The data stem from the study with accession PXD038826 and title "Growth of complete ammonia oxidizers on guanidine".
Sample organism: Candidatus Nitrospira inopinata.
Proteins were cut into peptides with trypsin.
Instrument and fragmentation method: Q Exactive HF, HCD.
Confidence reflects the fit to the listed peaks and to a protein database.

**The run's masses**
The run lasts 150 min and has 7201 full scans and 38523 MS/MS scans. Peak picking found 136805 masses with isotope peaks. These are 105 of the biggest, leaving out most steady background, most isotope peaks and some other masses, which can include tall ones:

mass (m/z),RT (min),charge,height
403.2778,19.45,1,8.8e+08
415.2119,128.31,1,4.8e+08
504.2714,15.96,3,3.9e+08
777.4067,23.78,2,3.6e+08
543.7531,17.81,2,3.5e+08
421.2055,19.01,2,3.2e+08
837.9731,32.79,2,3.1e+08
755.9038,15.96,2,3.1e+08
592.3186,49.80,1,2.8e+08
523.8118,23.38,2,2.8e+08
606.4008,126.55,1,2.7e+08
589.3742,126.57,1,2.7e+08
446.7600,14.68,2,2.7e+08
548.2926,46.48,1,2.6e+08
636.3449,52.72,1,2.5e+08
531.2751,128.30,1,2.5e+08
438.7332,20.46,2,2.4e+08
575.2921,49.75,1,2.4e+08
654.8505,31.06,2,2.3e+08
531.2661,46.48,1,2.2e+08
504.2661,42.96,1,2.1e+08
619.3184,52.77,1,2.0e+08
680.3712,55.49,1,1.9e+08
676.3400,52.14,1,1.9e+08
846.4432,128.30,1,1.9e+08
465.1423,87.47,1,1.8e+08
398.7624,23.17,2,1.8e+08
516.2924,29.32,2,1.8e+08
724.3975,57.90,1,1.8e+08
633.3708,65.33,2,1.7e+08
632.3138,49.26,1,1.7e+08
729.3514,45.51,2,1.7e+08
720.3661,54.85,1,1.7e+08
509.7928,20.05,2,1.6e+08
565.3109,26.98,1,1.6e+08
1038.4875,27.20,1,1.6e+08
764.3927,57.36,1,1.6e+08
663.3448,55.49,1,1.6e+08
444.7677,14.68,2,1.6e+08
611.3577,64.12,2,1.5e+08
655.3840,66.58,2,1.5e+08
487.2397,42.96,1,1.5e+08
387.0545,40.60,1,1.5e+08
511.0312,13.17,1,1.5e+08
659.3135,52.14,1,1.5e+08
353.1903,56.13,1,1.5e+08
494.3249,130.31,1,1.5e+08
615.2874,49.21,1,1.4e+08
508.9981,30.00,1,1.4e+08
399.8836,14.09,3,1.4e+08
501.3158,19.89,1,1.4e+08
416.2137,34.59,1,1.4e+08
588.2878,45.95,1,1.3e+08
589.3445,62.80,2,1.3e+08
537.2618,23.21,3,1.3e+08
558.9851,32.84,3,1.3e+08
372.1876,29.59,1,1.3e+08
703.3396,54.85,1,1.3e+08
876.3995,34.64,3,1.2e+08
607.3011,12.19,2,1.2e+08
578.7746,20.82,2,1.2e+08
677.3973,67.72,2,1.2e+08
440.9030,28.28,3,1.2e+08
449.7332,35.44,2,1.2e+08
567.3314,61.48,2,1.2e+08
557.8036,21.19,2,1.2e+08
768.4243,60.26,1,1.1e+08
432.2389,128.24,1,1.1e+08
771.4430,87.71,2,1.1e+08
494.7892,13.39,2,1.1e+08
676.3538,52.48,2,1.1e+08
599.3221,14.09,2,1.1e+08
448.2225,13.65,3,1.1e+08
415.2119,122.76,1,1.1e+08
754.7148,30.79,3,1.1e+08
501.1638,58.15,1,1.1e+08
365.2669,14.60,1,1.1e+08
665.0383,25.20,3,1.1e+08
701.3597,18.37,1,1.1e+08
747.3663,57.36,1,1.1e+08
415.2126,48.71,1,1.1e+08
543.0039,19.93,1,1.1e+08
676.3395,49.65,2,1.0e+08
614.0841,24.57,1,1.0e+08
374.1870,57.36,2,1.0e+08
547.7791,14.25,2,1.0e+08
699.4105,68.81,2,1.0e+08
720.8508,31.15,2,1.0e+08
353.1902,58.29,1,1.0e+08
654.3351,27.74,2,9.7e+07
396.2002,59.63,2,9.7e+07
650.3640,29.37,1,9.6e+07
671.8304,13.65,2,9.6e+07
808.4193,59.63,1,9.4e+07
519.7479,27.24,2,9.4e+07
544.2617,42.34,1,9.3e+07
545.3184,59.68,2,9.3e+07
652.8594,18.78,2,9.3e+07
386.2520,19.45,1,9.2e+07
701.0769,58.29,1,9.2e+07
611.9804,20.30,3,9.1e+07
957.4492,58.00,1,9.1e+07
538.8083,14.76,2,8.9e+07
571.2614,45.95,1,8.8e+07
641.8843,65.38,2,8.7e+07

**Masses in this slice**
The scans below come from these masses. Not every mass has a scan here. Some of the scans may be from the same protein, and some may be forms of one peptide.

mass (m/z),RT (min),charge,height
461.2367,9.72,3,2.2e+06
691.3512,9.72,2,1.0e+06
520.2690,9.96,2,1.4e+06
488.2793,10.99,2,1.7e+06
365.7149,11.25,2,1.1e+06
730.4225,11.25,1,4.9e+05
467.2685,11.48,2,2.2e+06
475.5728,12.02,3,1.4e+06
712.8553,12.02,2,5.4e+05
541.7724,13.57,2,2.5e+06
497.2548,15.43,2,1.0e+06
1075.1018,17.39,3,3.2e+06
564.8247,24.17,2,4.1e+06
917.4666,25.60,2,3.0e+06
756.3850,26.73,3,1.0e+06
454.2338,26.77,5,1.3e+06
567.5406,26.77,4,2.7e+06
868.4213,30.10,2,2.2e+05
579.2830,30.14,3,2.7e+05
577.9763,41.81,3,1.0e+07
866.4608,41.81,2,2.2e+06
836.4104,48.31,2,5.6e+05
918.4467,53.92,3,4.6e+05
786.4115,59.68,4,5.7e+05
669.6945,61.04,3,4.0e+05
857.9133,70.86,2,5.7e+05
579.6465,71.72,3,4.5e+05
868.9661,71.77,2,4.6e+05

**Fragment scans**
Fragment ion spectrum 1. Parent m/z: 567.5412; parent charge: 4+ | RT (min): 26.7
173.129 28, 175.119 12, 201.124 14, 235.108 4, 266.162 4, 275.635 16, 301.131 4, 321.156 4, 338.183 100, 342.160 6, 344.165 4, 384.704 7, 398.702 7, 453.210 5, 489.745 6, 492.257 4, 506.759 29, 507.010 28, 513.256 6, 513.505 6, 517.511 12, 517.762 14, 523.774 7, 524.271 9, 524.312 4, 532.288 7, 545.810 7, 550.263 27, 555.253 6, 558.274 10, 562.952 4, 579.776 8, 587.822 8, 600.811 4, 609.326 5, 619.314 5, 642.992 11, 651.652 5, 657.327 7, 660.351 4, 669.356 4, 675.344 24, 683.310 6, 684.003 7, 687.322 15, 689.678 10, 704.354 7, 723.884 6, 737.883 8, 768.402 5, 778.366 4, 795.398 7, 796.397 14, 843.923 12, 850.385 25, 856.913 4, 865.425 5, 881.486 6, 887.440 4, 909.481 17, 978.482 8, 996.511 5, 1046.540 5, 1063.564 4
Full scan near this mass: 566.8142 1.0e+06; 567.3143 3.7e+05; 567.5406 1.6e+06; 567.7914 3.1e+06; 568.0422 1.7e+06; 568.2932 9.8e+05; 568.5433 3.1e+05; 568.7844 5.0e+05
Peaks accounted for: none
Sequence: no peptide assigned

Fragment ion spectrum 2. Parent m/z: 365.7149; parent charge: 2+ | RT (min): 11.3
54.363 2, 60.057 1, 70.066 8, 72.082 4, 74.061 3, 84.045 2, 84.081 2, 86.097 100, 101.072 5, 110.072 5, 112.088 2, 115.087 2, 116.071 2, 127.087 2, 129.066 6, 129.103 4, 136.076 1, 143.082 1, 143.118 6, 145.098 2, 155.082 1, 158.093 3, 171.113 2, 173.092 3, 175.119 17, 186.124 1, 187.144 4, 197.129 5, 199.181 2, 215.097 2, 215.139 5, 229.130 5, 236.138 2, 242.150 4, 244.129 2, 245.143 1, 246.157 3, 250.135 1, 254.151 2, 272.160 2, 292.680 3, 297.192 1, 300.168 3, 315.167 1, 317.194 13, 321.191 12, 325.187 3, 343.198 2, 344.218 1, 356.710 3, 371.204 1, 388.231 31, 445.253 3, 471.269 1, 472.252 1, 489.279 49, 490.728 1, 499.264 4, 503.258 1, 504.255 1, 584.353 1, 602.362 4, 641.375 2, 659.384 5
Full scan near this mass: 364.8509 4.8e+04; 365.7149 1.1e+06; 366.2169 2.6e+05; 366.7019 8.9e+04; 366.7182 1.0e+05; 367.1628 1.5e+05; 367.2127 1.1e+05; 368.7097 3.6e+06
Peaks accounted for:
175.119  y1 +R
246.157  y2 +A
317.194  y3 +A
388.231  y4 +A
489.279  y5 +T
245.143  y5(2+)
602.362  y6 +L
659.384  y7 +G
129.066  b2 +AG
242.150  b3 +L
343.198  b4 +T
158.093  y1-NH3
229.130  y2-NH3
300.168  y3-NH3
371.204  y4-NH3
471.269  y5-H2O
472.252  y5-NH3
236.138  y5-H2O(2+)
584.353  y6-H2O
292.680  y6-H2O(2+)
641.375  y7-H2O
321.191  y7-H2O(2+)
325.187  b4-H2O
101.072  a2
356.710  precursor-H2O(2+)
115.087  internal AA-CO
143.082  internal AA
143.118  internal GL-CO
145.098  internal TA-CO
155.082  internal TA-H2O
171.113  internal GL
173.092  internal TA
187.144  internal LT-CO
197.129  internal LT-H2O
215.139  internal LT
244.129  internal TAA
254.151  internal GLT-H2O
272.160  internal GLT
315.167  internal TAAA
74.061  imm T
86.097  imm L/I
112.088  imm R-NH3
Sequence: AGLTAAAR
Posterior probability: 99%
Protein: Succinate dehydrogenase/fumarate reductase, flavoprotein subunit or L-aspartate oxidase (sdhA or nadB, A0A0S4KN65, Candidatus Nitrospira)

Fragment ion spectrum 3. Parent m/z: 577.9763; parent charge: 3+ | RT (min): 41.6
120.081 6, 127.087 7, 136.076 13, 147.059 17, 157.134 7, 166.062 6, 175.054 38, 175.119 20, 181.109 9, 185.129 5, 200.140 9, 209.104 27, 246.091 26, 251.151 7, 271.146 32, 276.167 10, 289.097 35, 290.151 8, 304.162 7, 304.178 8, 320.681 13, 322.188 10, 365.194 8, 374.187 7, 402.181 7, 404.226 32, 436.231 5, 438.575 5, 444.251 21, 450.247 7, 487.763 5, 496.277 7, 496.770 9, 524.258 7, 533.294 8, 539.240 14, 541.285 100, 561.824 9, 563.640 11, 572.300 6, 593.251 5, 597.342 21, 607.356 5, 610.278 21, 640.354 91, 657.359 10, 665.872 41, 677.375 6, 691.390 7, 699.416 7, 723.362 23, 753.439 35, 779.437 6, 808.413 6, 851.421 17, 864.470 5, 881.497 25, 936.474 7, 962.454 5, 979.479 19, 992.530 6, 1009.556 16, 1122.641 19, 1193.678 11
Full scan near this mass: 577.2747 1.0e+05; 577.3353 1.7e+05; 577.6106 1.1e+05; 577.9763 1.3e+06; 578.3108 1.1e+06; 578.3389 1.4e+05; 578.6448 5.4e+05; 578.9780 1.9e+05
Peaks accounted for:
175.119  y1 +R
276.167  y2 +T
404.226  y3 +Q
541.285  y4 +H
271.146  y4(2+)
640.354  y5 +V
320.681  y5(2+)
753.439  y6 +I
881.497  y7 +Q
1009.556  y8 +Q
1122.641  y9 +L
561.824  y9(2+)
1193.678  y10 +A
597.342  y10(2+)
665.872  y11(2+) +H
444.251  y11(3+)
779.437  y13(2+) +NI
175.054  b1 +[Carbamyl]-M
289.097  b2 +N
402.181  b3 +I
539.240  b4 +H
610.278  b5 +A
723.362  b6 +L
851.421  b7 +Q
979.479  b8 +Q
524.258  y4-NH3
864.470  y7-NH3
992.530  y8-NH3
496.277  y8-H2O(2+)
496.770  y8-NH3(2+)
657.359  y11-NH3(2+)
593.251  b5-NH3
962.454  b8-NH3
147.059  a1
374.187  a3
572.300  precursor-NH3(3+)
157.134  internal AL-CO
181.109  internal HA-CO
185.129  internal AL
209.104  internal HA
251.151  internal IH
322.188  internal IHA
365.194  internal NIH
436.231  internal NIHA
450.247  internal HALQ
Sequence: [Carbamyl]-MNIHALQQIVHQTR
Posterior probability: 90%
Protein: Succinate dehydrogenase/fumarate reductase, flavoprotein subunit or L-aspartate oxidase (sdhA or nadB, A0A0S4KN65, Candidatus Nitrospira)

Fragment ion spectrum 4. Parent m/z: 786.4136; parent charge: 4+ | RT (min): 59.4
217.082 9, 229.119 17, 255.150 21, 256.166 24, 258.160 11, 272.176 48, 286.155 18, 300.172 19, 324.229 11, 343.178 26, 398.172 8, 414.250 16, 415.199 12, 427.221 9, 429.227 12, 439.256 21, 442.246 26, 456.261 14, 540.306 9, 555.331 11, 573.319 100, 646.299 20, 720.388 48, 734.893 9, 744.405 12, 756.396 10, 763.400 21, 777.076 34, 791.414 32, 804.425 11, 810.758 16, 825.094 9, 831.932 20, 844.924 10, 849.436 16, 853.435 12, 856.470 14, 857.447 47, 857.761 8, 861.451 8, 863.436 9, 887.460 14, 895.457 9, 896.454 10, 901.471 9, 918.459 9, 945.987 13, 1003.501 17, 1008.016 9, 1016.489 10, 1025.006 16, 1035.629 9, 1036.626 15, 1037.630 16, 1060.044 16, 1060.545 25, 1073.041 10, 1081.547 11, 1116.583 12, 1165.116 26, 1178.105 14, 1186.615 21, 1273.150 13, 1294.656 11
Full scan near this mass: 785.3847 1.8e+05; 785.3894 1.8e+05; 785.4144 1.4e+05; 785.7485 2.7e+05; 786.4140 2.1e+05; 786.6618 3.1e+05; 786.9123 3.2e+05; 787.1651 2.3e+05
Peaks accounted for: none
Sequence: not identified

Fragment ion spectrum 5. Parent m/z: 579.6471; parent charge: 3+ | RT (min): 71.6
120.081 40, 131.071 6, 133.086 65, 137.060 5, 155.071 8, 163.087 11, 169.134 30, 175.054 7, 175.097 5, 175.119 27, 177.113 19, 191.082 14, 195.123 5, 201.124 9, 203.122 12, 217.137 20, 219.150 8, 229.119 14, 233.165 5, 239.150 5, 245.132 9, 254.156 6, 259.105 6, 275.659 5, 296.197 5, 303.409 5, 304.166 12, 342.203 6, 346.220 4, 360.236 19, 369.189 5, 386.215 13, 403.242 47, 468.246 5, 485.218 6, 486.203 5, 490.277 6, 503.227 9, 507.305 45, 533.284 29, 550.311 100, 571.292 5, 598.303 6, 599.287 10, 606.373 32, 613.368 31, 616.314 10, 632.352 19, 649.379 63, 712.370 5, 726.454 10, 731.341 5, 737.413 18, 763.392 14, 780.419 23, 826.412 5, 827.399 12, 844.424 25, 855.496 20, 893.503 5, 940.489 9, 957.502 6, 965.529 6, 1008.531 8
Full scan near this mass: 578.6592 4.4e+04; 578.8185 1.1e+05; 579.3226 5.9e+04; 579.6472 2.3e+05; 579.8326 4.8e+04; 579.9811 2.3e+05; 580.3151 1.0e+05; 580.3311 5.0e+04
Peaks accounted for:
175.119  y1 +R
346.220  y2 +K[Carbamyl]
403.242  y3 +G
550.311  y4 +F
275.659  y4(2+)
649.379  y5 +V
780.419  y6 +M
893.503  y7 +L
1008.531  y8 +D
245.132  b2 +LM
503.227  b5 +GNS
616.314  b6 +L
844.424  b8 +LD
957.502  b9 +L
386.215  y3-NH3
533.284  y4-NH3
632.352  y5-NH3
763.392  y6-NH3
485.218  b5-H2O
486.203  b5-NH3
598.303  b6-H2O
599.287  b6-NH3
712.370  b7-NH3
826.412  b8-H2O
827.399  b8-NH3
940.489  b9-NH3
217.137  a2
201.124  internal SL
229.119  internal LD
259.105  internal GNS
304.166  internal VFG
342.203  internal LLD
120.081  imm F
Sequence: LMGNSLLDLMVFGK[Carbamyl]R
Posterior probability: 90%
Protein: Succinate dehydrogenase/fumarate reductase, flavoprotein subunit or L-aspartate oxidase (sdhA or nadB, A0A0S4KN65, Candidatus Nitrospira)

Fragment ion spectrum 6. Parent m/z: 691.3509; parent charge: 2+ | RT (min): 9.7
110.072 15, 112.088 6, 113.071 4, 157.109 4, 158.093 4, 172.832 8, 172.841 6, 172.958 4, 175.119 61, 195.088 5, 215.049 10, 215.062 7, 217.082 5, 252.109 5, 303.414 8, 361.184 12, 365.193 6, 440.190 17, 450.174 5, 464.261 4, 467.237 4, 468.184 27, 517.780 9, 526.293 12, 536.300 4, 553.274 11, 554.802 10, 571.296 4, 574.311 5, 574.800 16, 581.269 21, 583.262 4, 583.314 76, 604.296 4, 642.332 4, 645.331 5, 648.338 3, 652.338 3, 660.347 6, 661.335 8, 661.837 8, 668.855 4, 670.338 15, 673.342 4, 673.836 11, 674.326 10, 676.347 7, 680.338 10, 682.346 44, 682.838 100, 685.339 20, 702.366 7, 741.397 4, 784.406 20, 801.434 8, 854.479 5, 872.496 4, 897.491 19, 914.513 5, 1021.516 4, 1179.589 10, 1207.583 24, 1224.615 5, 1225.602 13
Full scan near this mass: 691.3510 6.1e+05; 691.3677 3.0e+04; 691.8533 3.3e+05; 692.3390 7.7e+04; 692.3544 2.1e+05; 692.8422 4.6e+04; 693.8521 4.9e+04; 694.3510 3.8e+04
Peaks accounted for:
175.119  y1 +R
361.184  y3 +GE
702.366  y6 +NAR
801.434  y7 +V
914.513  y8 +L
526.293  y9(2+) +H
554.802  y10(2+) +G
583.314  y11(2+) +G
217.082  b2 +SE
468.184  b5 +GGH
581.269  b6 +L
680.338  b7 +V
1021.516  b10 +NAR
1207.583  b12 +GE
604.296  b12(2+)
157.109  y1-H2O
158.093  y1-NH3
571.296  y5-NH3
685.339  y6-NH3
784.406  y7-NH3
897.491  y8-NH3
517.780  y9-NH3(2+)
574.311  y11-H2O(2+)
574.800  y11-NH3(2+)
450.174  b5-H2O
440.190  a5
553.274  a6
652.338  a7
1179.589  a12
682.346  precursor-H2O(2+)
682.838  precursor-NH3(2+)
195.088  internal GH
252.109  internal GGH
365.193  internal GGHL
464.261  internal HLVN
110.072  imm H
112.088  imm R-NH3
Sequence: SEGGHLVNARGER
Posterior probability: 99%
Protein: Succinate dehydrogenase/fumarate reductase, flavoprotein subunit or L-aspartate oxidase (sdhA or nadB, A0A0S4KN65, Candidatus Nitrospira)

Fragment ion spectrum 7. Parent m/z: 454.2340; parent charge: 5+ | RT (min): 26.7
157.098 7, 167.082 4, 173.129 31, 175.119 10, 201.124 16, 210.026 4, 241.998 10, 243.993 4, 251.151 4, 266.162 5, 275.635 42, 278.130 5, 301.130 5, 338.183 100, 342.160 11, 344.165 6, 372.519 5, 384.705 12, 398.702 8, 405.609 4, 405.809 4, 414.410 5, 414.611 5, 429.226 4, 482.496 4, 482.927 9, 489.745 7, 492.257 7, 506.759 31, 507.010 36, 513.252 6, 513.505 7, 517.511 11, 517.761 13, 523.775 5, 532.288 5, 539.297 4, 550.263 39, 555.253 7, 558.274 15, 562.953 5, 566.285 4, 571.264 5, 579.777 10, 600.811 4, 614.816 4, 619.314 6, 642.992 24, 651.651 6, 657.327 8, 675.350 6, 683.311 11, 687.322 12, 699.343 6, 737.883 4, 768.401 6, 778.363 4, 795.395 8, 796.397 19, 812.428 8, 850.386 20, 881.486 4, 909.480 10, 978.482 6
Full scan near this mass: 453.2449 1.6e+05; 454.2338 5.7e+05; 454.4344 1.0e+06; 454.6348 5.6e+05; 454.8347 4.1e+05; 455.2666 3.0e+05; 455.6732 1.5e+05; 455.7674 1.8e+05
Peaks accounted for: none
Sequence: unidentified

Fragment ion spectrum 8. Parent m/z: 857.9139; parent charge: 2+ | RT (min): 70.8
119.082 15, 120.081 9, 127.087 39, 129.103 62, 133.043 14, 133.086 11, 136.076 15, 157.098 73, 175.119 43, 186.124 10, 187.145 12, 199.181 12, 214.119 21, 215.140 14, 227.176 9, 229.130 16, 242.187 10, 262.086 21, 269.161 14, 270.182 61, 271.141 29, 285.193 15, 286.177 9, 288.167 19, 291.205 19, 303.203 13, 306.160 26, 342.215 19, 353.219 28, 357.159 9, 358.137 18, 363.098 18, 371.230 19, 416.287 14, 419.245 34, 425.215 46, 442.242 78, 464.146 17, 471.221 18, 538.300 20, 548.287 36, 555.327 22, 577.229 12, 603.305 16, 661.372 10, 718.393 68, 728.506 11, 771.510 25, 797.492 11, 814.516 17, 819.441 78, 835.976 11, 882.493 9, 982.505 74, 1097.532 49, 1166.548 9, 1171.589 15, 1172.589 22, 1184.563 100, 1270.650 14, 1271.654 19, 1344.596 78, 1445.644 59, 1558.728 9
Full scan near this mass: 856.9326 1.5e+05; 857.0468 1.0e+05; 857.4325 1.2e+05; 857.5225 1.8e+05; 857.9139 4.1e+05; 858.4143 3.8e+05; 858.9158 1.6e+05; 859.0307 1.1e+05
Peaks accounted for:
175.119  y1 +R
306.160  y2 +M
419.245  y3 +I
548.287  y4 +E
661.372  y5 +L
718.393  y6 +G
819.441  y7 +T
982.505  y8 +Y
1097.532  y9 +D
1184.563  y10 +S
1344.596  y11 +C[Carbamidomethyl]
1445.644  y12 +T
1558.728  y13 +L
157.098  b1 +[Carbamyl]-L
270.182  b2 +L
371.230  b3 +T
1166.548  y10-H2O
353.219  b3-H2O
129.103  a1
242.187  a2
187.145  internal LT-CO
215.140  internal LT
262.086  internal TC[Carbamidomethyl]
363.098  internal C[Carbamidomethyl]SD
464.146  internal TC[Carbamidomethyl]SD
133.043  imm C(cam)
136.076  imm Y
Sequence: [Carbamyl]-LLTC[Carbamidomethyl]SDYTGLEIMR
Posterior probability: 90%
Protein: Succinate dehydrogenase/fumarate reductase, flavoprotein subunit or L-aspartate oxidase (sdhA or nadB, A0A0S4KN65, Candidatus Nitrospira)

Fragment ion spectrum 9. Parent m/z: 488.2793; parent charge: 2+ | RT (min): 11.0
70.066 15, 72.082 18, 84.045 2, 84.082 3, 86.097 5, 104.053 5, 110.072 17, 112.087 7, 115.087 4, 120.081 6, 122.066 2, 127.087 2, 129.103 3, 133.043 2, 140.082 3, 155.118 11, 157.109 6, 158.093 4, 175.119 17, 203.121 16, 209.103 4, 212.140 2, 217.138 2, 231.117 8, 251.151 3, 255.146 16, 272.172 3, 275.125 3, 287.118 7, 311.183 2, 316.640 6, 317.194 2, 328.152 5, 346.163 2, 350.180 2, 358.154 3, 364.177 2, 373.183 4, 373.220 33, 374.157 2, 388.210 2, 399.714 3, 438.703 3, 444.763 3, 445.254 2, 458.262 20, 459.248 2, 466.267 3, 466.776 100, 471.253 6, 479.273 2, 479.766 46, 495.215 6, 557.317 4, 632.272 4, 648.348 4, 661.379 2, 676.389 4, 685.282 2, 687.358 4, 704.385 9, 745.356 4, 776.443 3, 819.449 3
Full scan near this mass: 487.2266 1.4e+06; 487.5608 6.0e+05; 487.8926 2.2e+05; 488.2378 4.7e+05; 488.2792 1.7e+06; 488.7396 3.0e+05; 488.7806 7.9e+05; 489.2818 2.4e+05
Peaks accounted for:
175.119  y1 +R
272.172  y2 +P
648.348  y5 +QTF
819.449  y6 +K[Carbamyl]
557.317  b4
704.385  b5 +F
157.109  y1-H2O
158.093  y1-NH3
255.146  y2-NH3
311.183  b2-NH3
687.358  b5-NH3
676.389  a5
479.273  precursor-H2O(2+)
479.766  precursor-NH3(2+)
70.066  imm P
84.045  imm Q-NH3
112.087  imm R-NH3
120.081  imm F
Sequence: RK[Carbamyl]QTFPR
Posterior probability: 90%
Protein: Succinate dehydrogenase/fumarate reductase, flavoprotein subunit or L-aspartate oxidase (sdhA or nadB, A0A0S4KN65, Candidatus Nitrospira)

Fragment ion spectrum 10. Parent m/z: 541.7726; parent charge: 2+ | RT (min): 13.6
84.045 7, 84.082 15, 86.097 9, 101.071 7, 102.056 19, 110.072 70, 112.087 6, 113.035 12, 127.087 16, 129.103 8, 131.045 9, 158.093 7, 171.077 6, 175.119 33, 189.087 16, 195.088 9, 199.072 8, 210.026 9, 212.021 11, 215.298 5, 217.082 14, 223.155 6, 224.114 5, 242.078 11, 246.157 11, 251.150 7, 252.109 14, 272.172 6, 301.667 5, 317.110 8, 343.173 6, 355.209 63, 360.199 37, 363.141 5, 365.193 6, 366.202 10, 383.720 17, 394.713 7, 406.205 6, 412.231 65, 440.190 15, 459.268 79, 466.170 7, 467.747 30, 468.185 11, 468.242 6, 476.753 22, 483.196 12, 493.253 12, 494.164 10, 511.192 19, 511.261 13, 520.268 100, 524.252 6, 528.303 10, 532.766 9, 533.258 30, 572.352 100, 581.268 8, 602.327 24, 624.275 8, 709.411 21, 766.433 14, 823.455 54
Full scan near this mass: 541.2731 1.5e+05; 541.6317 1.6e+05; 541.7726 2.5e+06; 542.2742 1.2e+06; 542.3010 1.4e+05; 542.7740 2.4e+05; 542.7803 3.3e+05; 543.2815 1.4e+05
Peaks accounted for:
175.119  y1 +R
246.157  y2 +A
360.199  y3 +N
459.268  y4 +V
572.352  y5 +L
709.411  y6 +H
355.209  y6(2+)
766.433  y7 +G
383.720  y7(2+)
823.455  y8 +G
412.231  y8(2+)
476.753  y9(2+) +E
131.045  b1 +[Carbamyl]-S
317.110  b3 +EG
511.192  b5 +GH
624.275  b6 +L
158.093  y1-NH3
343.173  y3-NH3
467.747  y9-H2O(2+)
468.242  y9-NH3(2+)
242.078  b2-H2O
483.196  a5
532.766  precursor-H2O(2+)
533.258  precursor-NH3(2+)
195.088  internal GH
223.155  internal HL-CO
251.150  internal HL
252.109  internal GGH
365.193  internal GGHL
84.045  imm E-H2O
86.097  imm L/I
102.056  imm E
110.072  imm H
112.087  imm R-NH3
Sequence: [Carbamyl]-SEGGHLVNAR
Posterior probability: 90%
Protein: Succinate dehydrogenase/fumarate reductase, flavoprotein subunit or L-aspartate oxidase (sdhA or nadB, A0A0S4KN65, Candidatus Nitrospira)

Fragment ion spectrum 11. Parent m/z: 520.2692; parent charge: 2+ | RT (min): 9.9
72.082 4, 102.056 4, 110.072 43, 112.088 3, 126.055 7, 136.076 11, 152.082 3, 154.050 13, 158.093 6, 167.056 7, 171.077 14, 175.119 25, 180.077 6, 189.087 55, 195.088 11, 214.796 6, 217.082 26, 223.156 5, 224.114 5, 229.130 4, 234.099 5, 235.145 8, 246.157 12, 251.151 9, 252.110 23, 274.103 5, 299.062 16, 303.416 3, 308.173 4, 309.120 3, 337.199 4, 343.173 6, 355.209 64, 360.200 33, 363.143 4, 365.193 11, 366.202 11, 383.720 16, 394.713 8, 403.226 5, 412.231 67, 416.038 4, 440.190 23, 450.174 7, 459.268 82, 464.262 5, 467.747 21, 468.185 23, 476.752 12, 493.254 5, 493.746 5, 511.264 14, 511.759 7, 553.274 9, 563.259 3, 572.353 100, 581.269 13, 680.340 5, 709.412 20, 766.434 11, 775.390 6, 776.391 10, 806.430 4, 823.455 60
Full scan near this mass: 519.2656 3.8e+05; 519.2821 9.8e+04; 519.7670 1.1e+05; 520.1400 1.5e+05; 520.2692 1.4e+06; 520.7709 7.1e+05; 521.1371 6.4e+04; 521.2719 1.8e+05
Against scan 10, this peptide measures about 43.01 Da lighter. Recurring here: scan 10's y5, y6, y6(2+), y7, y7(2+), y8, y8(2+) and y9(2+). Shifted by that mass: scan 10's b3 to 274.103, b5 to 468.185, b6 to 581.269.
Peaks accounted for:
175.119  y1 +R
246.157  y2 +A
360.200  y3 +N
459.268  y4 +V
572.353  y5 +L
709.412  y6 +H
355.209  y6(2+)
766.434  y7 +G
383.720  y7(2+)
823.455  y8 +G
412.231  y8(2+)
476.752  y9(2+) +E
217.082  b2 +SE
274.103  b3 +G
468.185  b5 +GH
581.269  b6 +L
680.340  b7 +V
158.093  y1-NH3
229.130  y2-NH3
343.173  y3-NH3
806.430  y8-NH3
467.747  y9-H2O(2+)
450.174  b5-H2O
563.259  b6-H2O
189.087  a2
440.190  a5
553.274  a6
511.264  precursor-H2O(2+)
511.759  precursor-NH3(2+)
195.088  internal GH
223.156  internal HL-CO
251.151  internal HL
252.110  internal GGH
308.173  internal GHL
365.193  internal GGHL
464.262  internal HLVN
72.082  imm V
102.056  imm E
110.072  imm H
112.088  imm R-NH3
Sequence: SEGGHLVNAR
Posterior probability: 99%
Protein: Succinate dehydrogenase/fumarate reductase, flavoprotein subunit or L-aspartate oxidase (sdhA or nadB, A0A0S4KN65, Candidatus Nitrospira)

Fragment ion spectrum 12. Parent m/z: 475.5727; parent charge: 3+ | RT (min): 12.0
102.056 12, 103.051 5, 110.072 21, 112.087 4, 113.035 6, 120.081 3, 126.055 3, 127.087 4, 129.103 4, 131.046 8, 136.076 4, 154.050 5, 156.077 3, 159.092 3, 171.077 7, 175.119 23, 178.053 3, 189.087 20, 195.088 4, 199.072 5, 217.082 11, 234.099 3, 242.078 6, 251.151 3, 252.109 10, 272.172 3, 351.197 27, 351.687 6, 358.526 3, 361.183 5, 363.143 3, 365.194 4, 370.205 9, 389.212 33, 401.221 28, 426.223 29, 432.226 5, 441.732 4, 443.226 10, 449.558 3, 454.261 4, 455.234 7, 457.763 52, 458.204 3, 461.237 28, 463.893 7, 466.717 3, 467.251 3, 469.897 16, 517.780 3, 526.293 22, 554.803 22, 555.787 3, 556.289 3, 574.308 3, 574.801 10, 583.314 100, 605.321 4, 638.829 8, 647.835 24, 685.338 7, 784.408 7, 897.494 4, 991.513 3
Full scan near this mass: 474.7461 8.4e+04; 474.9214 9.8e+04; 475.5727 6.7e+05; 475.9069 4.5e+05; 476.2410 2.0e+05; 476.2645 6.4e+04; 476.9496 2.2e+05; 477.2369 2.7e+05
Compared with scan 6, the neutral mass is about 43.01 Da heavier. The peaks in common include that scan's y1, y3, y9(2+), y10(2+) and y11(2+).
Peaks accounted for:
175.119  y1 +R
361.183  y3 +GE
351.687  y6(2+) +NAR
401.221  y7(2+) +V
457.763  y8(2+) +L
526.293  y9(2+) +H
554.803  y10(2+) +G
370.205  y10(3+)
583.314  y11(2+) +G
389.212  y11(3+)
647.835  y12(2+) +E
432.226  y12(3+)
131.046  b1 +[Carbamyl]-S
685.338  y6-NH3
784.408  y7-NH3
897.494  y8-NH3
517.780  y9-NH3(2+)
574.308  y11-H2O(2+)
574.801  y11-NH3(2+)
638.829  y12-H2O(2+)
242.078  b2-H2O
103.051  a1
469.897  precursor-NH3(3+)
195.088  internal GH
251.151  internal HL
252.109  internal GGH
365.194  internal GGHL
102.056  imm E
110.072  imm H
112.087  imm R-NH3
Sequence: [Carbamyl]-SEGGHLVNARGER
Posterior probability: 90%
Protein: Succinate dehydrogenase/fumarate reductase, flavoprotein subunit or L-aspartate oxidase (sdhA or nadB, A0A0S4KN65, Candidatus Nitrospira)

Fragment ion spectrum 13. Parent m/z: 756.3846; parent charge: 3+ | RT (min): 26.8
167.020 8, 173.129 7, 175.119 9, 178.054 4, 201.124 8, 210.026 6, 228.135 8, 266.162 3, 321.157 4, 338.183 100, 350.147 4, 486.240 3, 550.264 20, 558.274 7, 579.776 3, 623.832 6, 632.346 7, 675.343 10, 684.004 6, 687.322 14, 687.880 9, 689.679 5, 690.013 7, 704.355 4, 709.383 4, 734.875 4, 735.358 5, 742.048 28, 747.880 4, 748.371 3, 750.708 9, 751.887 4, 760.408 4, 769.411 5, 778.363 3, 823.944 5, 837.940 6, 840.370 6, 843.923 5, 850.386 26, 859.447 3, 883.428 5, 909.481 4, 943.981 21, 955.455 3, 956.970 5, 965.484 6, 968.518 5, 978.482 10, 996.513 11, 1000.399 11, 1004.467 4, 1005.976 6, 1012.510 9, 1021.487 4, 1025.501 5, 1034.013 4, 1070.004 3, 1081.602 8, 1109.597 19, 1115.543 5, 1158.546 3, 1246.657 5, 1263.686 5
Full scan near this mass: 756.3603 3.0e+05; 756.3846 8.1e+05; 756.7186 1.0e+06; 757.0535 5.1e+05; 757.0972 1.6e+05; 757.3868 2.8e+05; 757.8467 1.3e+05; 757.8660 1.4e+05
Peaks accounted for:
175.119  y1 +R
338.183  y2 +Y
550.264  y4 +PD
687.322  y5 +H
850.386  y6 +Y
1021.487  y7 +K[Carbamyl]
1158.546  y8 +H
579.776  y8(2+)
1034.013  y16(2+)
689.679  y16(3+)
201.124  b2 +LS
883.428  b8
996.513  b9 +L
1109.597  b10 +I
1246.657  b11 +H
623.832  b11(2+)
709.383  b12(2+) +K[Carbamyl]
859.447  b14(2+) +YH
965.484  b16(2+) +PD
321.157  y2-NH3
1004.467  y7-NH3
747.880  y11-H2O(2+)
748.371  y11-NH3(2+)
1025.501  y16-NH3(2+)
956.970  b16-NH3(2+)
173.129  a2
968.518  a9
1081.602  a10
750.708  precursor-NH3(3+)
350.147  internal HPD
690.013  y16(3+) isotope
Sequence: LSPADRDQLIHK[Carbamyl]YHPDYR
Posterior probability: 90%
Protein: Succinate dehydrogenase/fumarate reductase, flavoprotein subunit or L-aspartate oxidase (sdhA or nadB, A0A0S4KN65, Candidatus Nitrospira)

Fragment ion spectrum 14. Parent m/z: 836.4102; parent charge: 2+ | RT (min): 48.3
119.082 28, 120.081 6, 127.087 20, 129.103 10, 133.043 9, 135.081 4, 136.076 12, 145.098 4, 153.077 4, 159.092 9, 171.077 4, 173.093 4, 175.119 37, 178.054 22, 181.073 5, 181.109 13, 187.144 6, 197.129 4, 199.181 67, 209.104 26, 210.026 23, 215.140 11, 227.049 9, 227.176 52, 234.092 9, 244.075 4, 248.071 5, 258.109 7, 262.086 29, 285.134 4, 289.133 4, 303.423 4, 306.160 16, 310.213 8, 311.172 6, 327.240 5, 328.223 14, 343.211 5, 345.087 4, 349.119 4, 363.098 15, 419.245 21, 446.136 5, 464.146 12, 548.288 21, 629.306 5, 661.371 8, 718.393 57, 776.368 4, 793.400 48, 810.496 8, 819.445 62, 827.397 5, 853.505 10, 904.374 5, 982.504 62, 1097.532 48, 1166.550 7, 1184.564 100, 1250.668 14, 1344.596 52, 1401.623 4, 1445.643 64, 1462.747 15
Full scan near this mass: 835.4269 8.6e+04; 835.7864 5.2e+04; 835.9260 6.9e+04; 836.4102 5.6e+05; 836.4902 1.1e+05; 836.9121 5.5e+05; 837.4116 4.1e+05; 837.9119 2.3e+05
Relative to scan 8, this peptide measures about 43.01 Da lighter. The peaks in common include that scan's y5, y6, y7, y8, y9, y10, y11 and y12. Shifted by that mass: scan 8's b2 to 227.176, b3 to 328.223.
Peaks accounted for:
175.119  y1 +R
306.160  y2 +M
419.245  y3 +I
548.288  y4 +E
661.371  y5 +L
718.393  y6 +G
819.445  y7 +T
982.504  y8 +Y
1097.532  y9 +D
1184.564  y10 +S
1344.596  y11 +C[Carbamidomethyl]
1445.643  y12 +T
227.176  b2 +LL
328.223  b3 +T
289.133  y2-NH3
1166.550  y10-H2O
310.213  b3-H2O
199.181  a2
827.397  precursor-H2O(2+)
187.144  internal LT-CO
197.129  internal LT-H2O
215.140  internal LT
234.092  internal TC[Carbamidomethyl]-CO
244.075  internal TC[Carbamidomethyl]-H2O
248.071  internal C[Carbamidomethyl]S
262.086  internal TC[Carbamidomethyl]
345.087  internal C[Carbamidomethyl]SD-H2O
349.119  internal TC[Carbamidomethyl]S
363.098  internal C[Carbamidomethyl]SD
464.146  internal TC[Carbamidomethyl]SD
133.043  imm C(cam)
136.076  imm Y
Sequence: LLTC[Carbamidomethyl]SDYTGLEIMR
Posterior probability: 99%
Protein: Succinate dehydrogenase/fumarate reductase, flavoprotein subunit or L-aspartate oxidase (sdhA or nadB, A0A0S4KN65, Candidatus Nitrospira)

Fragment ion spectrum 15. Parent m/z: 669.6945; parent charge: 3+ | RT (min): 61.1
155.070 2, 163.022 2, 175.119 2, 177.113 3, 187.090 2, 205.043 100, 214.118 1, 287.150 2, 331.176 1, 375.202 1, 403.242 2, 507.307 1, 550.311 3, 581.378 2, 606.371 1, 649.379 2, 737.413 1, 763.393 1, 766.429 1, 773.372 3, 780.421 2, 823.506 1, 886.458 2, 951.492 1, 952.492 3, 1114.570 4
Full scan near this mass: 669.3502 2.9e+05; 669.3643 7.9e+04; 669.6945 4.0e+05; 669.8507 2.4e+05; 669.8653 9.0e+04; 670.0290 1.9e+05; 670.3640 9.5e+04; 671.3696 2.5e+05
Peaks accounted for:
175.119  y1 +R
403.242  y3 +GK[Carbamyl]
550.311  y4 +F
649.379  y5 +V
780.421  y6 +M
773.372  b7
886.458  b8 +L
1114.570  b10 +LD
763.393  y6-NH3
Sequence: NRLMGNSLLDLMVFGK[Carbamyl]R
Posterior probability: 40%
Protein: Succinate dehydrogenase/fumarate reductase, flavoprotein subunit or L-aspartate oxidase (sdhA or nadB, A0A0S4KN65, Candidatus Nitrospira), if the peptide is right

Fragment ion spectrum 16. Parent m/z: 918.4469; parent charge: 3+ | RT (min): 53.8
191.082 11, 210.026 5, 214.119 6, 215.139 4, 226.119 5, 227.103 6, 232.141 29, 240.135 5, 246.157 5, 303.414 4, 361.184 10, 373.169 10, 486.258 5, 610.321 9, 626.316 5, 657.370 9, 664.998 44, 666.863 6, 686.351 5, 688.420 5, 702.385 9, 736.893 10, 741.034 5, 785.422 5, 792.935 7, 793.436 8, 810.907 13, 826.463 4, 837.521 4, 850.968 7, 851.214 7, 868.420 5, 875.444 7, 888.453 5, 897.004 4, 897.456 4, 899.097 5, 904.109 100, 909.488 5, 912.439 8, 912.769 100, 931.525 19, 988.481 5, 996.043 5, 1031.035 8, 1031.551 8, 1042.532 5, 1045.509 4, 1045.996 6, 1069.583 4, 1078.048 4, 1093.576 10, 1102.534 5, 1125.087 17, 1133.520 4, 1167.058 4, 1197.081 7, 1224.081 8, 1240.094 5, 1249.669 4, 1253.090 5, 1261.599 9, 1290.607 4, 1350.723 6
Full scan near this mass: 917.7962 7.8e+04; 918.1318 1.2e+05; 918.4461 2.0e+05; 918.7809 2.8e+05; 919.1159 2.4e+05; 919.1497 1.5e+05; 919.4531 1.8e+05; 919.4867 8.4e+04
Peaks accounted for:
232.141  y2 +GR
361.184  y3 +E
810.907  y14(2+)
868.420  y15(2+) +D
191.082  b1 +[Carbamyl]-F
1133.520  b9
1197.081  b20(2+)
1261.599  b21(2+) +E
988.481  y17-NH3(2+)
1045.509  y18-H2O(2+)
1045.996  y18-NH3(2+)
1102.534  y19-NH3(2+)
1167.058  y20-NH3(2+)
1224.081  y21-NH3(2+)
1253.090  b21-NH3(2+)
912.439  precursor-H2O(3+)
912.769  precursor-NH3(3+)
Sequence: [Carbamyl]-FVNELDTRDVVSSSIIREC[Carbamidomethyl]EEGR
Posterior probability: 35%
Protein: Succinate dehydrogenase/fumarate reductase, flavoprotein subunit or L-aspartate oxidase (sdhA or nadB, A0A0S4KN65, Candidatus Nitrospira), if the peptide is right

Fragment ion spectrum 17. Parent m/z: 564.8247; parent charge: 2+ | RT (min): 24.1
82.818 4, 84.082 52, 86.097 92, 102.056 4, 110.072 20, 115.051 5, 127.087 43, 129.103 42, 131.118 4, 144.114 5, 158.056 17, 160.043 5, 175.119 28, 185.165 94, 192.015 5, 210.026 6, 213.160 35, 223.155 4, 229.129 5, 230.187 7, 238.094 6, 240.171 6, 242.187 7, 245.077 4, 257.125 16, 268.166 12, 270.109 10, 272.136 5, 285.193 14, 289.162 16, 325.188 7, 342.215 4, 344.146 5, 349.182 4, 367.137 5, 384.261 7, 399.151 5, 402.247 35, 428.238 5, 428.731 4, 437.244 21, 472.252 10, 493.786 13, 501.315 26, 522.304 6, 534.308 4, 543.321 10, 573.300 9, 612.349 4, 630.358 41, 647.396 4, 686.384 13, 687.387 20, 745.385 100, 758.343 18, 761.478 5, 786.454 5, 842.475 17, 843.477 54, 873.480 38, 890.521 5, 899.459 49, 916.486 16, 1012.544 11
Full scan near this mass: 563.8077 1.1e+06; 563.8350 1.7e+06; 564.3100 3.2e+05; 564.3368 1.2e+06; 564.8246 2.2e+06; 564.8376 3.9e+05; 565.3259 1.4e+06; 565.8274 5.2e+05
Peaks accounted for:
175.119  y1 +R
289.162  y2 +N
402.247  y3 +I
501.315  y4 +V
630.358  y5 +E
745.385  y6 +D
916.486  y7 +K[Carbamyl]
213.160  b2 +VL
384.261  b3 +K[Carbamyl]
272.136  y2-NH3
612.349  y5-H2O
899.459  y7-NH3
1012.544  y8-NH3
185.165  a2
245.077  internal DE
285.193  internal LK[Carbamyl]
344.146  internal DEV
86.097  imm L/I
102.056  imm E
Sequence: VLK[Carbamyl]DEVINR
Posterior probability: 65%
Also possible: [Carbamyl]-VLKDEVINR - 25%
The site of the modification is ambiguous.
Protein: Succinate dehydrogenase/fumarate reductase, flavoprotein subunit or L-aspartate oxidase (sdhA or nadB, A0A0S4KN65, Candidatus Nitrospira)

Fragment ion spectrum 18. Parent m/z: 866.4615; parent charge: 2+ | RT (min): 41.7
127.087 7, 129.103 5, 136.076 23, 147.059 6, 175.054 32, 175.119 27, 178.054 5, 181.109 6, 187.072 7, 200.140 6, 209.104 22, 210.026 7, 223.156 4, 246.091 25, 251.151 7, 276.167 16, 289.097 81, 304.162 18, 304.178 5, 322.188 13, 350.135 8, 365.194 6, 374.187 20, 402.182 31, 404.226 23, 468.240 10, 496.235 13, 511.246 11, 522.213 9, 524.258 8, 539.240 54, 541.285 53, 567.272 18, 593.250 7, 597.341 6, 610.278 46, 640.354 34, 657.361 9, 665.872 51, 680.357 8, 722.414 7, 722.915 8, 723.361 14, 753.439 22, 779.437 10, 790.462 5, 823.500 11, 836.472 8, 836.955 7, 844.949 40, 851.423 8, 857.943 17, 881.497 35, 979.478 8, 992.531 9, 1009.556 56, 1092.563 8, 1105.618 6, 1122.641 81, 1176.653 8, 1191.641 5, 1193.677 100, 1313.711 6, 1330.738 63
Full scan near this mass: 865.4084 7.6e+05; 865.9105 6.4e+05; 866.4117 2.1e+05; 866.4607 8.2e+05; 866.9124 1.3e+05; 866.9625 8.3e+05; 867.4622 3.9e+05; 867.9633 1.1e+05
Same neutral mass as scan 3, at another charge and at about the same time. Shared peaks include scan 3's y6, y7, y8, y9, y10, y10(2+), y11(2+) and y13(2+).
Peaks accounted for:
175.119  y1 +R
276.167  y2 +T
404.226  y3 +Q
541.285  y4 +H
640.354  y5 +V
753.439  y6 +I
881.497  y7 +Q
1009.556  y8 +Q
1122.641  y9 +L
1193.677  y10 +A
597.341  y10(2+)
1330.738  y11 +H
665.872  y11(2+)
722.414  y12(2+) +I
779.437  y13(2+) +N
175.054  b1 +[Carbamyl]-M
289.097  b2 +N
402.182  b3 +I
539.240  b4 +H
610.278  b5 +A
723.361  b6 +L
851.423  b7 +Q
979.478  b8 +Q
1092.563  b9 +I
1191.641  b10 +V
524.258  y4-NH3
992.531  y8-NH3
1105.618  y9-NH3
1176.653  y10-NH3
1313.711  y11-NH3
657.361  y11-NH3(2+)
522.213  b4-NH3
593.250  b5-NH3
147.059  a1
374.187  a3
511.246  a4
857.943  precursor-NH3(2+)
181.109  internal HA-CO
209.104  internal HA
223.156  internal IH-CO
251.151  internal IH
322.188  internal IHA
365.194  internal NIH
722.915  y12(2+) isotope
Sequence: [Carbamyl]-MNIHALQQIVHQTR
Posterior probability: 90%
Protein: Succinate dehydrogenase/fumarate reductase, flavoprotein subunit or L-aspartate oxidase (sdhA or nadB, A0A0S4KN65, Candidatus Nitrospira)

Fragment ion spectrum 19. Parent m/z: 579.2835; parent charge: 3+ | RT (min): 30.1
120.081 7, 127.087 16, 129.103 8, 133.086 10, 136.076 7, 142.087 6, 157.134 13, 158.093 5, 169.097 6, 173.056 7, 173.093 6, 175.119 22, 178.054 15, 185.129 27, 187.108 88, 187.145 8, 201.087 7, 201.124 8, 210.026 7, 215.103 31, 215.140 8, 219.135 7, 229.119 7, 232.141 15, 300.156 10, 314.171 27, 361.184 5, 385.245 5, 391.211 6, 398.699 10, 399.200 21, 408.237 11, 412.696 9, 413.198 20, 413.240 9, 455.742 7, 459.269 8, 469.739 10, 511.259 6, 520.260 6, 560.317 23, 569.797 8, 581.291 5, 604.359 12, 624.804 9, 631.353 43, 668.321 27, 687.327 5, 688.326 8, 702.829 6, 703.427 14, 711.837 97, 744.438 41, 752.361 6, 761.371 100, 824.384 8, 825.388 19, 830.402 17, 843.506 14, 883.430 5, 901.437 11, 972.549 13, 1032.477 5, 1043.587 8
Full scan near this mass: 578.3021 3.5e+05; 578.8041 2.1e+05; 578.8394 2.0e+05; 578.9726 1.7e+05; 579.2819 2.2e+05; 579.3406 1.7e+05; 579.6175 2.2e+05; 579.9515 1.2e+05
Peaks accounted for:
175.119  y1 +R
232.141  y2 +G
361.184  y3 +E
581.291  y9(2+)
624.804  y10(2+) +S
668.321  y11(2+) +S
711.837  y12(2+) +S
761.371  y13(2+) +V
215.103  b2 +DV
314.171  b3 +V
688.326  b12(2+)
158.093  y1-NH3
702.829  y12-H2O(2+)
752.361  y13-H2O(2+)
187.108  a2
201.124  internal SI
Sequence: DVVSSSIIREC[Carbamidomethyl]EEGR
Posterior probability: 99%
Protein: Succinate dehydrogenase/fumarate reductase, flavoprotein subunit or L-aspartate oxidase (sdhA or nadB, A0A0S4KN65, Candidatus Nitrospira)
Likely interfering peptide: IAEVLATAVNR, 2+, precursor 578.84. Ions: b2 185.129, b4 413.240, y4 459.269, y5 560.317, y6 631.353, y7 744.438, y8 843.506, y9 972.549, y10 1043.587

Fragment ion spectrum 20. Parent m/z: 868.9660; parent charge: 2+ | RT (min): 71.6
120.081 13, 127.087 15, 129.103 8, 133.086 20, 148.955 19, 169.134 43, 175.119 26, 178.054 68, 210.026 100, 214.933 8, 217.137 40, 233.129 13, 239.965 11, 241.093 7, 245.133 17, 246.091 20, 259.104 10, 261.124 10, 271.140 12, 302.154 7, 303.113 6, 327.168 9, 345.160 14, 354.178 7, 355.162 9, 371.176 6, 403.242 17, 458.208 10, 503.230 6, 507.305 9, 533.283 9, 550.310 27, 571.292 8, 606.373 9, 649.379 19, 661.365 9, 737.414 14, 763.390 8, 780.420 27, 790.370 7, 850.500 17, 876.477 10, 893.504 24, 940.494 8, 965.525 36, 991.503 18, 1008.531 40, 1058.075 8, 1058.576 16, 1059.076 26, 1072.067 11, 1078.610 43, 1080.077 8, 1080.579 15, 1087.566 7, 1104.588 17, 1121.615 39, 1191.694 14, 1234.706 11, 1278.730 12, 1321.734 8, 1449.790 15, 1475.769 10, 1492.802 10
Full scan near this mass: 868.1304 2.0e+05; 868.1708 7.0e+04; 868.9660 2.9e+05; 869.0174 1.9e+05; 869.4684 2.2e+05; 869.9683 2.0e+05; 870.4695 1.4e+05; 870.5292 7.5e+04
Same neutral mass as scan 5, in a different charge state and at about the same time. The peaks in common include scan 5's b5, y1, y3, y4, y5, y6, y7 and y8.
Peaks accounted for:
175.119  y1 +R
403.242  y3 +GK[Carbamyl]
550.310  y4 +F
649.379  y5 +V
780.420  y6 +M
893.504  y7 +L
1008.531  y8 +D
1121.615  y9 +L
1234.706  y10 +L
1321.734  y11 +S
661.365  y11(2+)
1492.802  y13 +GN
245.133  b2 +LM
302.154  b3 +G
503.230  b5 +NS
533.283  y4-NH3
763.390  y6-NH3
876.477  y7-NH3
991.503  y8-NH3
1104.588  y9-NH3
1475.769  y13-NH3
217.137  a2
241.093  internal GNS-H2O
259.104  internal GNS
303.113  internal MGN
120.081  imm F
Sequence: LMGNSLLDLMVFGK[Carbamyl]R
Posterior probability: 85%
Protein: Succinate dehydrogenase/fumarate reductase, flavoprotein subunit or L-aspartate oxidase (sdhA or nadB, A0A0S4KN65, Candidatus Nitrospira)

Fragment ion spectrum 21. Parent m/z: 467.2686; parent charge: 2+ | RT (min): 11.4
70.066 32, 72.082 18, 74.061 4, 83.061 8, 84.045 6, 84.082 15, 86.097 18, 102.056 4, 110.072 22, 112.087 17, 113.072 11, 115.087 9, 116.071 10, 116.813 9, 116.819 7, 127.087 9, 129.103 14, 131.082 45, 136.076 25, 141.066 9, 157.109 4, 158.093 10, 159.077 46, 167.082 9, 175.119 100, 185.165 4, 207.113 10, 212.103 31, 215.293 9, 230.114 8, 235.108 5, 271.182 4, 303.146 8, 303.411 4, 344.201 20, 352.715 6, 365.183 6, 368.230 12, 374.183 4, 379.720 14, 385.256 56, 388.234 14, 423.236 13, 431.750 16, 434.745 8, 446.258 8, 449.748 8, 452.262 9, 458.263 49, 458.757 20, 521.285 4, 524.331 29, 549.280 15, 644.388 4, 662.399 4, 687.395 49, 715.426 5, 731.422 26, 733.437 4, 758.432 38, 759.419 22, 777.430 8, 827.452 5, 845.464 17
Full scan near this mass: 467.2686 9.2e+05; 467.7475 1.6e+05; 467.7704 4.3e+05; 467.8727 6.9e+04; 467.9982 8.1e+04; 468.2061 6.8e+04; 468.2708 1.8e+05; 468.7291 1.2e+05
Peaks accounted for:
175.119  y1 +R
385.256  y3 +PL
271.182  y4(2+) +R
352.715  y5(2+) +Y
388.234  y6(2+) +A
431.750  y7(2+) +S
159.077  b2 +AS
230.114  b3 +A
549.280  b5 +YR
759.419  b7 +PL
157.109  y1-H2O
158.093  y1-NH3
368.230  y3-NH3
524.331  y4-NH3
687.395  y5-NH3
344.201  y5-NH3(2+)
758.432  y6-NH3
379.720  y6-NH3(2+)
845.464  y7-NH3
423.236  y7-NH3(2+)
141.066  b2-H2O
212.103  b3-H2O
131.082  a2
521.285  a5
731.422  a7
458.263  precursor-H2O(2+)
458.757  precursor-NH3(2+)
207.113  internal AY-CO
235.108  internal AY
70.066  imm P
86.097  imm L/I
112.087  imm R-NH3
136.076  imm Y
Sequence: ASAYRPLR
Posterior probability: 99%
Protein: Succinate dehydrogenase/fumarate reductase, flavoprotein subunit or L-aspartate oxidase (sdhA or nadB, A0A0S4KN65, Candidatus Nitrospira)

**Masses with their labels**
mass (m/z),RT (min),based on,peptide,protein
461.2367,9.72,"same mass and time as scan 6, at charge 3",SEGGHLVNARGER,sdhA or nadB
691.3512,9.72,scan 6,SEGGHLVNARGER,sdhA or nadB
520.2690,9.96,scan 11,SEGGHLVNAR,sdhA or nadB
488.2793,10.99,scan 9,RK[Carbamyl]QTFPR,sdhA or nadB
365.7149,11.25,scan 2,AGLTAAAR,sdhA or nadB
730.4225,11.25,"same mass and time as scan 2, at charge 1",AGLTAAAR,sdhA or nadB
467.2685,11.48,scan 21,ASAYRPLR,sdhA or nadB
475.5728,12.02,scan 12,[Carbamyl]-SEGGHLVNARGER,sdhA or nadB
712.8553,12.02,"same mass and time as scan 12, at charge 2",[Carbamyl]-SEGGHLVNARGER,sdhA or nadB
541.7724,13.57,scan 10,[Carbamyl]-SEGGHLVNAR,sdhA or nadB
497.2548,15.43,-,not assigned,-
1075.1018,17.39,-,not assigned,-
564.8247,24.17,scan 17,VLK[Carbamyl]DEVINR (site uncertain),sdhA or nadB
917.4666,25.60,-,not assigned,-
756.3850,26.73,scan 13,LSPADRDQLIHK[Carbamyl]YHPDYR,sdhA or nadB
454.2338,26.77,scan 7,not assigned,-
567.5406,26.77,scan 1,not assigned,-
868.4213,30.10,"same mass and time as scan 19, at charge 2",DVVSSSIIREC[Carbamidomethyl]EEGR,sdhA or nadB
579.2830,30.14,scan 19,DVVSSSIIREC[Carbamidomethyl]EEGR,sdhA or nadB
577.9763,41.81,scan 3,[Carbamyl]-MNIHALQQIVHQTR,sdhA or nadB
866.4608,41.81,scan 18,[Carbamyl]-MNIHALQQIVHQTR,sdhA or nadB
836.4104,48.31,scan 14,LLTC[Carbamidomethyl]SDYTGLEIMR,sdhA or nadB
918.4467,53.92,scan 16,[Carbamyl]-FVNELDTRDVVSSSIIREC[Carbamidomethyl]EEGR (only a guess),"sdhA or nadB, if the peptide is right"
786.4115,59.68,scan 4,not assigned,-
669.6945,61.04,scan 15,NRLMGNSLLDLMVFGK[Carbamyl]R (only a guess),"sdhA or nadB, if the peptide is right"
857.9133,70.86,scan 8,[Carbamyl]-LLTC[Carbamidomethyl]SDYTGLEIMR,sdhA or nadB
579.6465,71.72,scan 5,LMGNSLLDLMVFGK[Carbamyl]R,sdhA or nadB
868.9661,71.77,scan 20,LMGNSLLDLMVFGK[Carbamyl]R,sdhA or nadB

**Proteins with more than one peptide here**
- Scans 2, 3, 5, 6, 8, 9, 10, 11, 12, 13, 14, 17, 18, 19, 20 and 21: 11 peptides of Succinate dehydrogenase/fumarate reductase, flavoprotein subunit or L-aspartate oxidase (sdhA or nadB, A0A0S4KN65, Candidatus Nitrospira). These scans cover residues 1-14, 18-50, 202-224, 334-346, 355-369 and 461-483 of its 527 residues. Scans 15 and 16 may belong here too.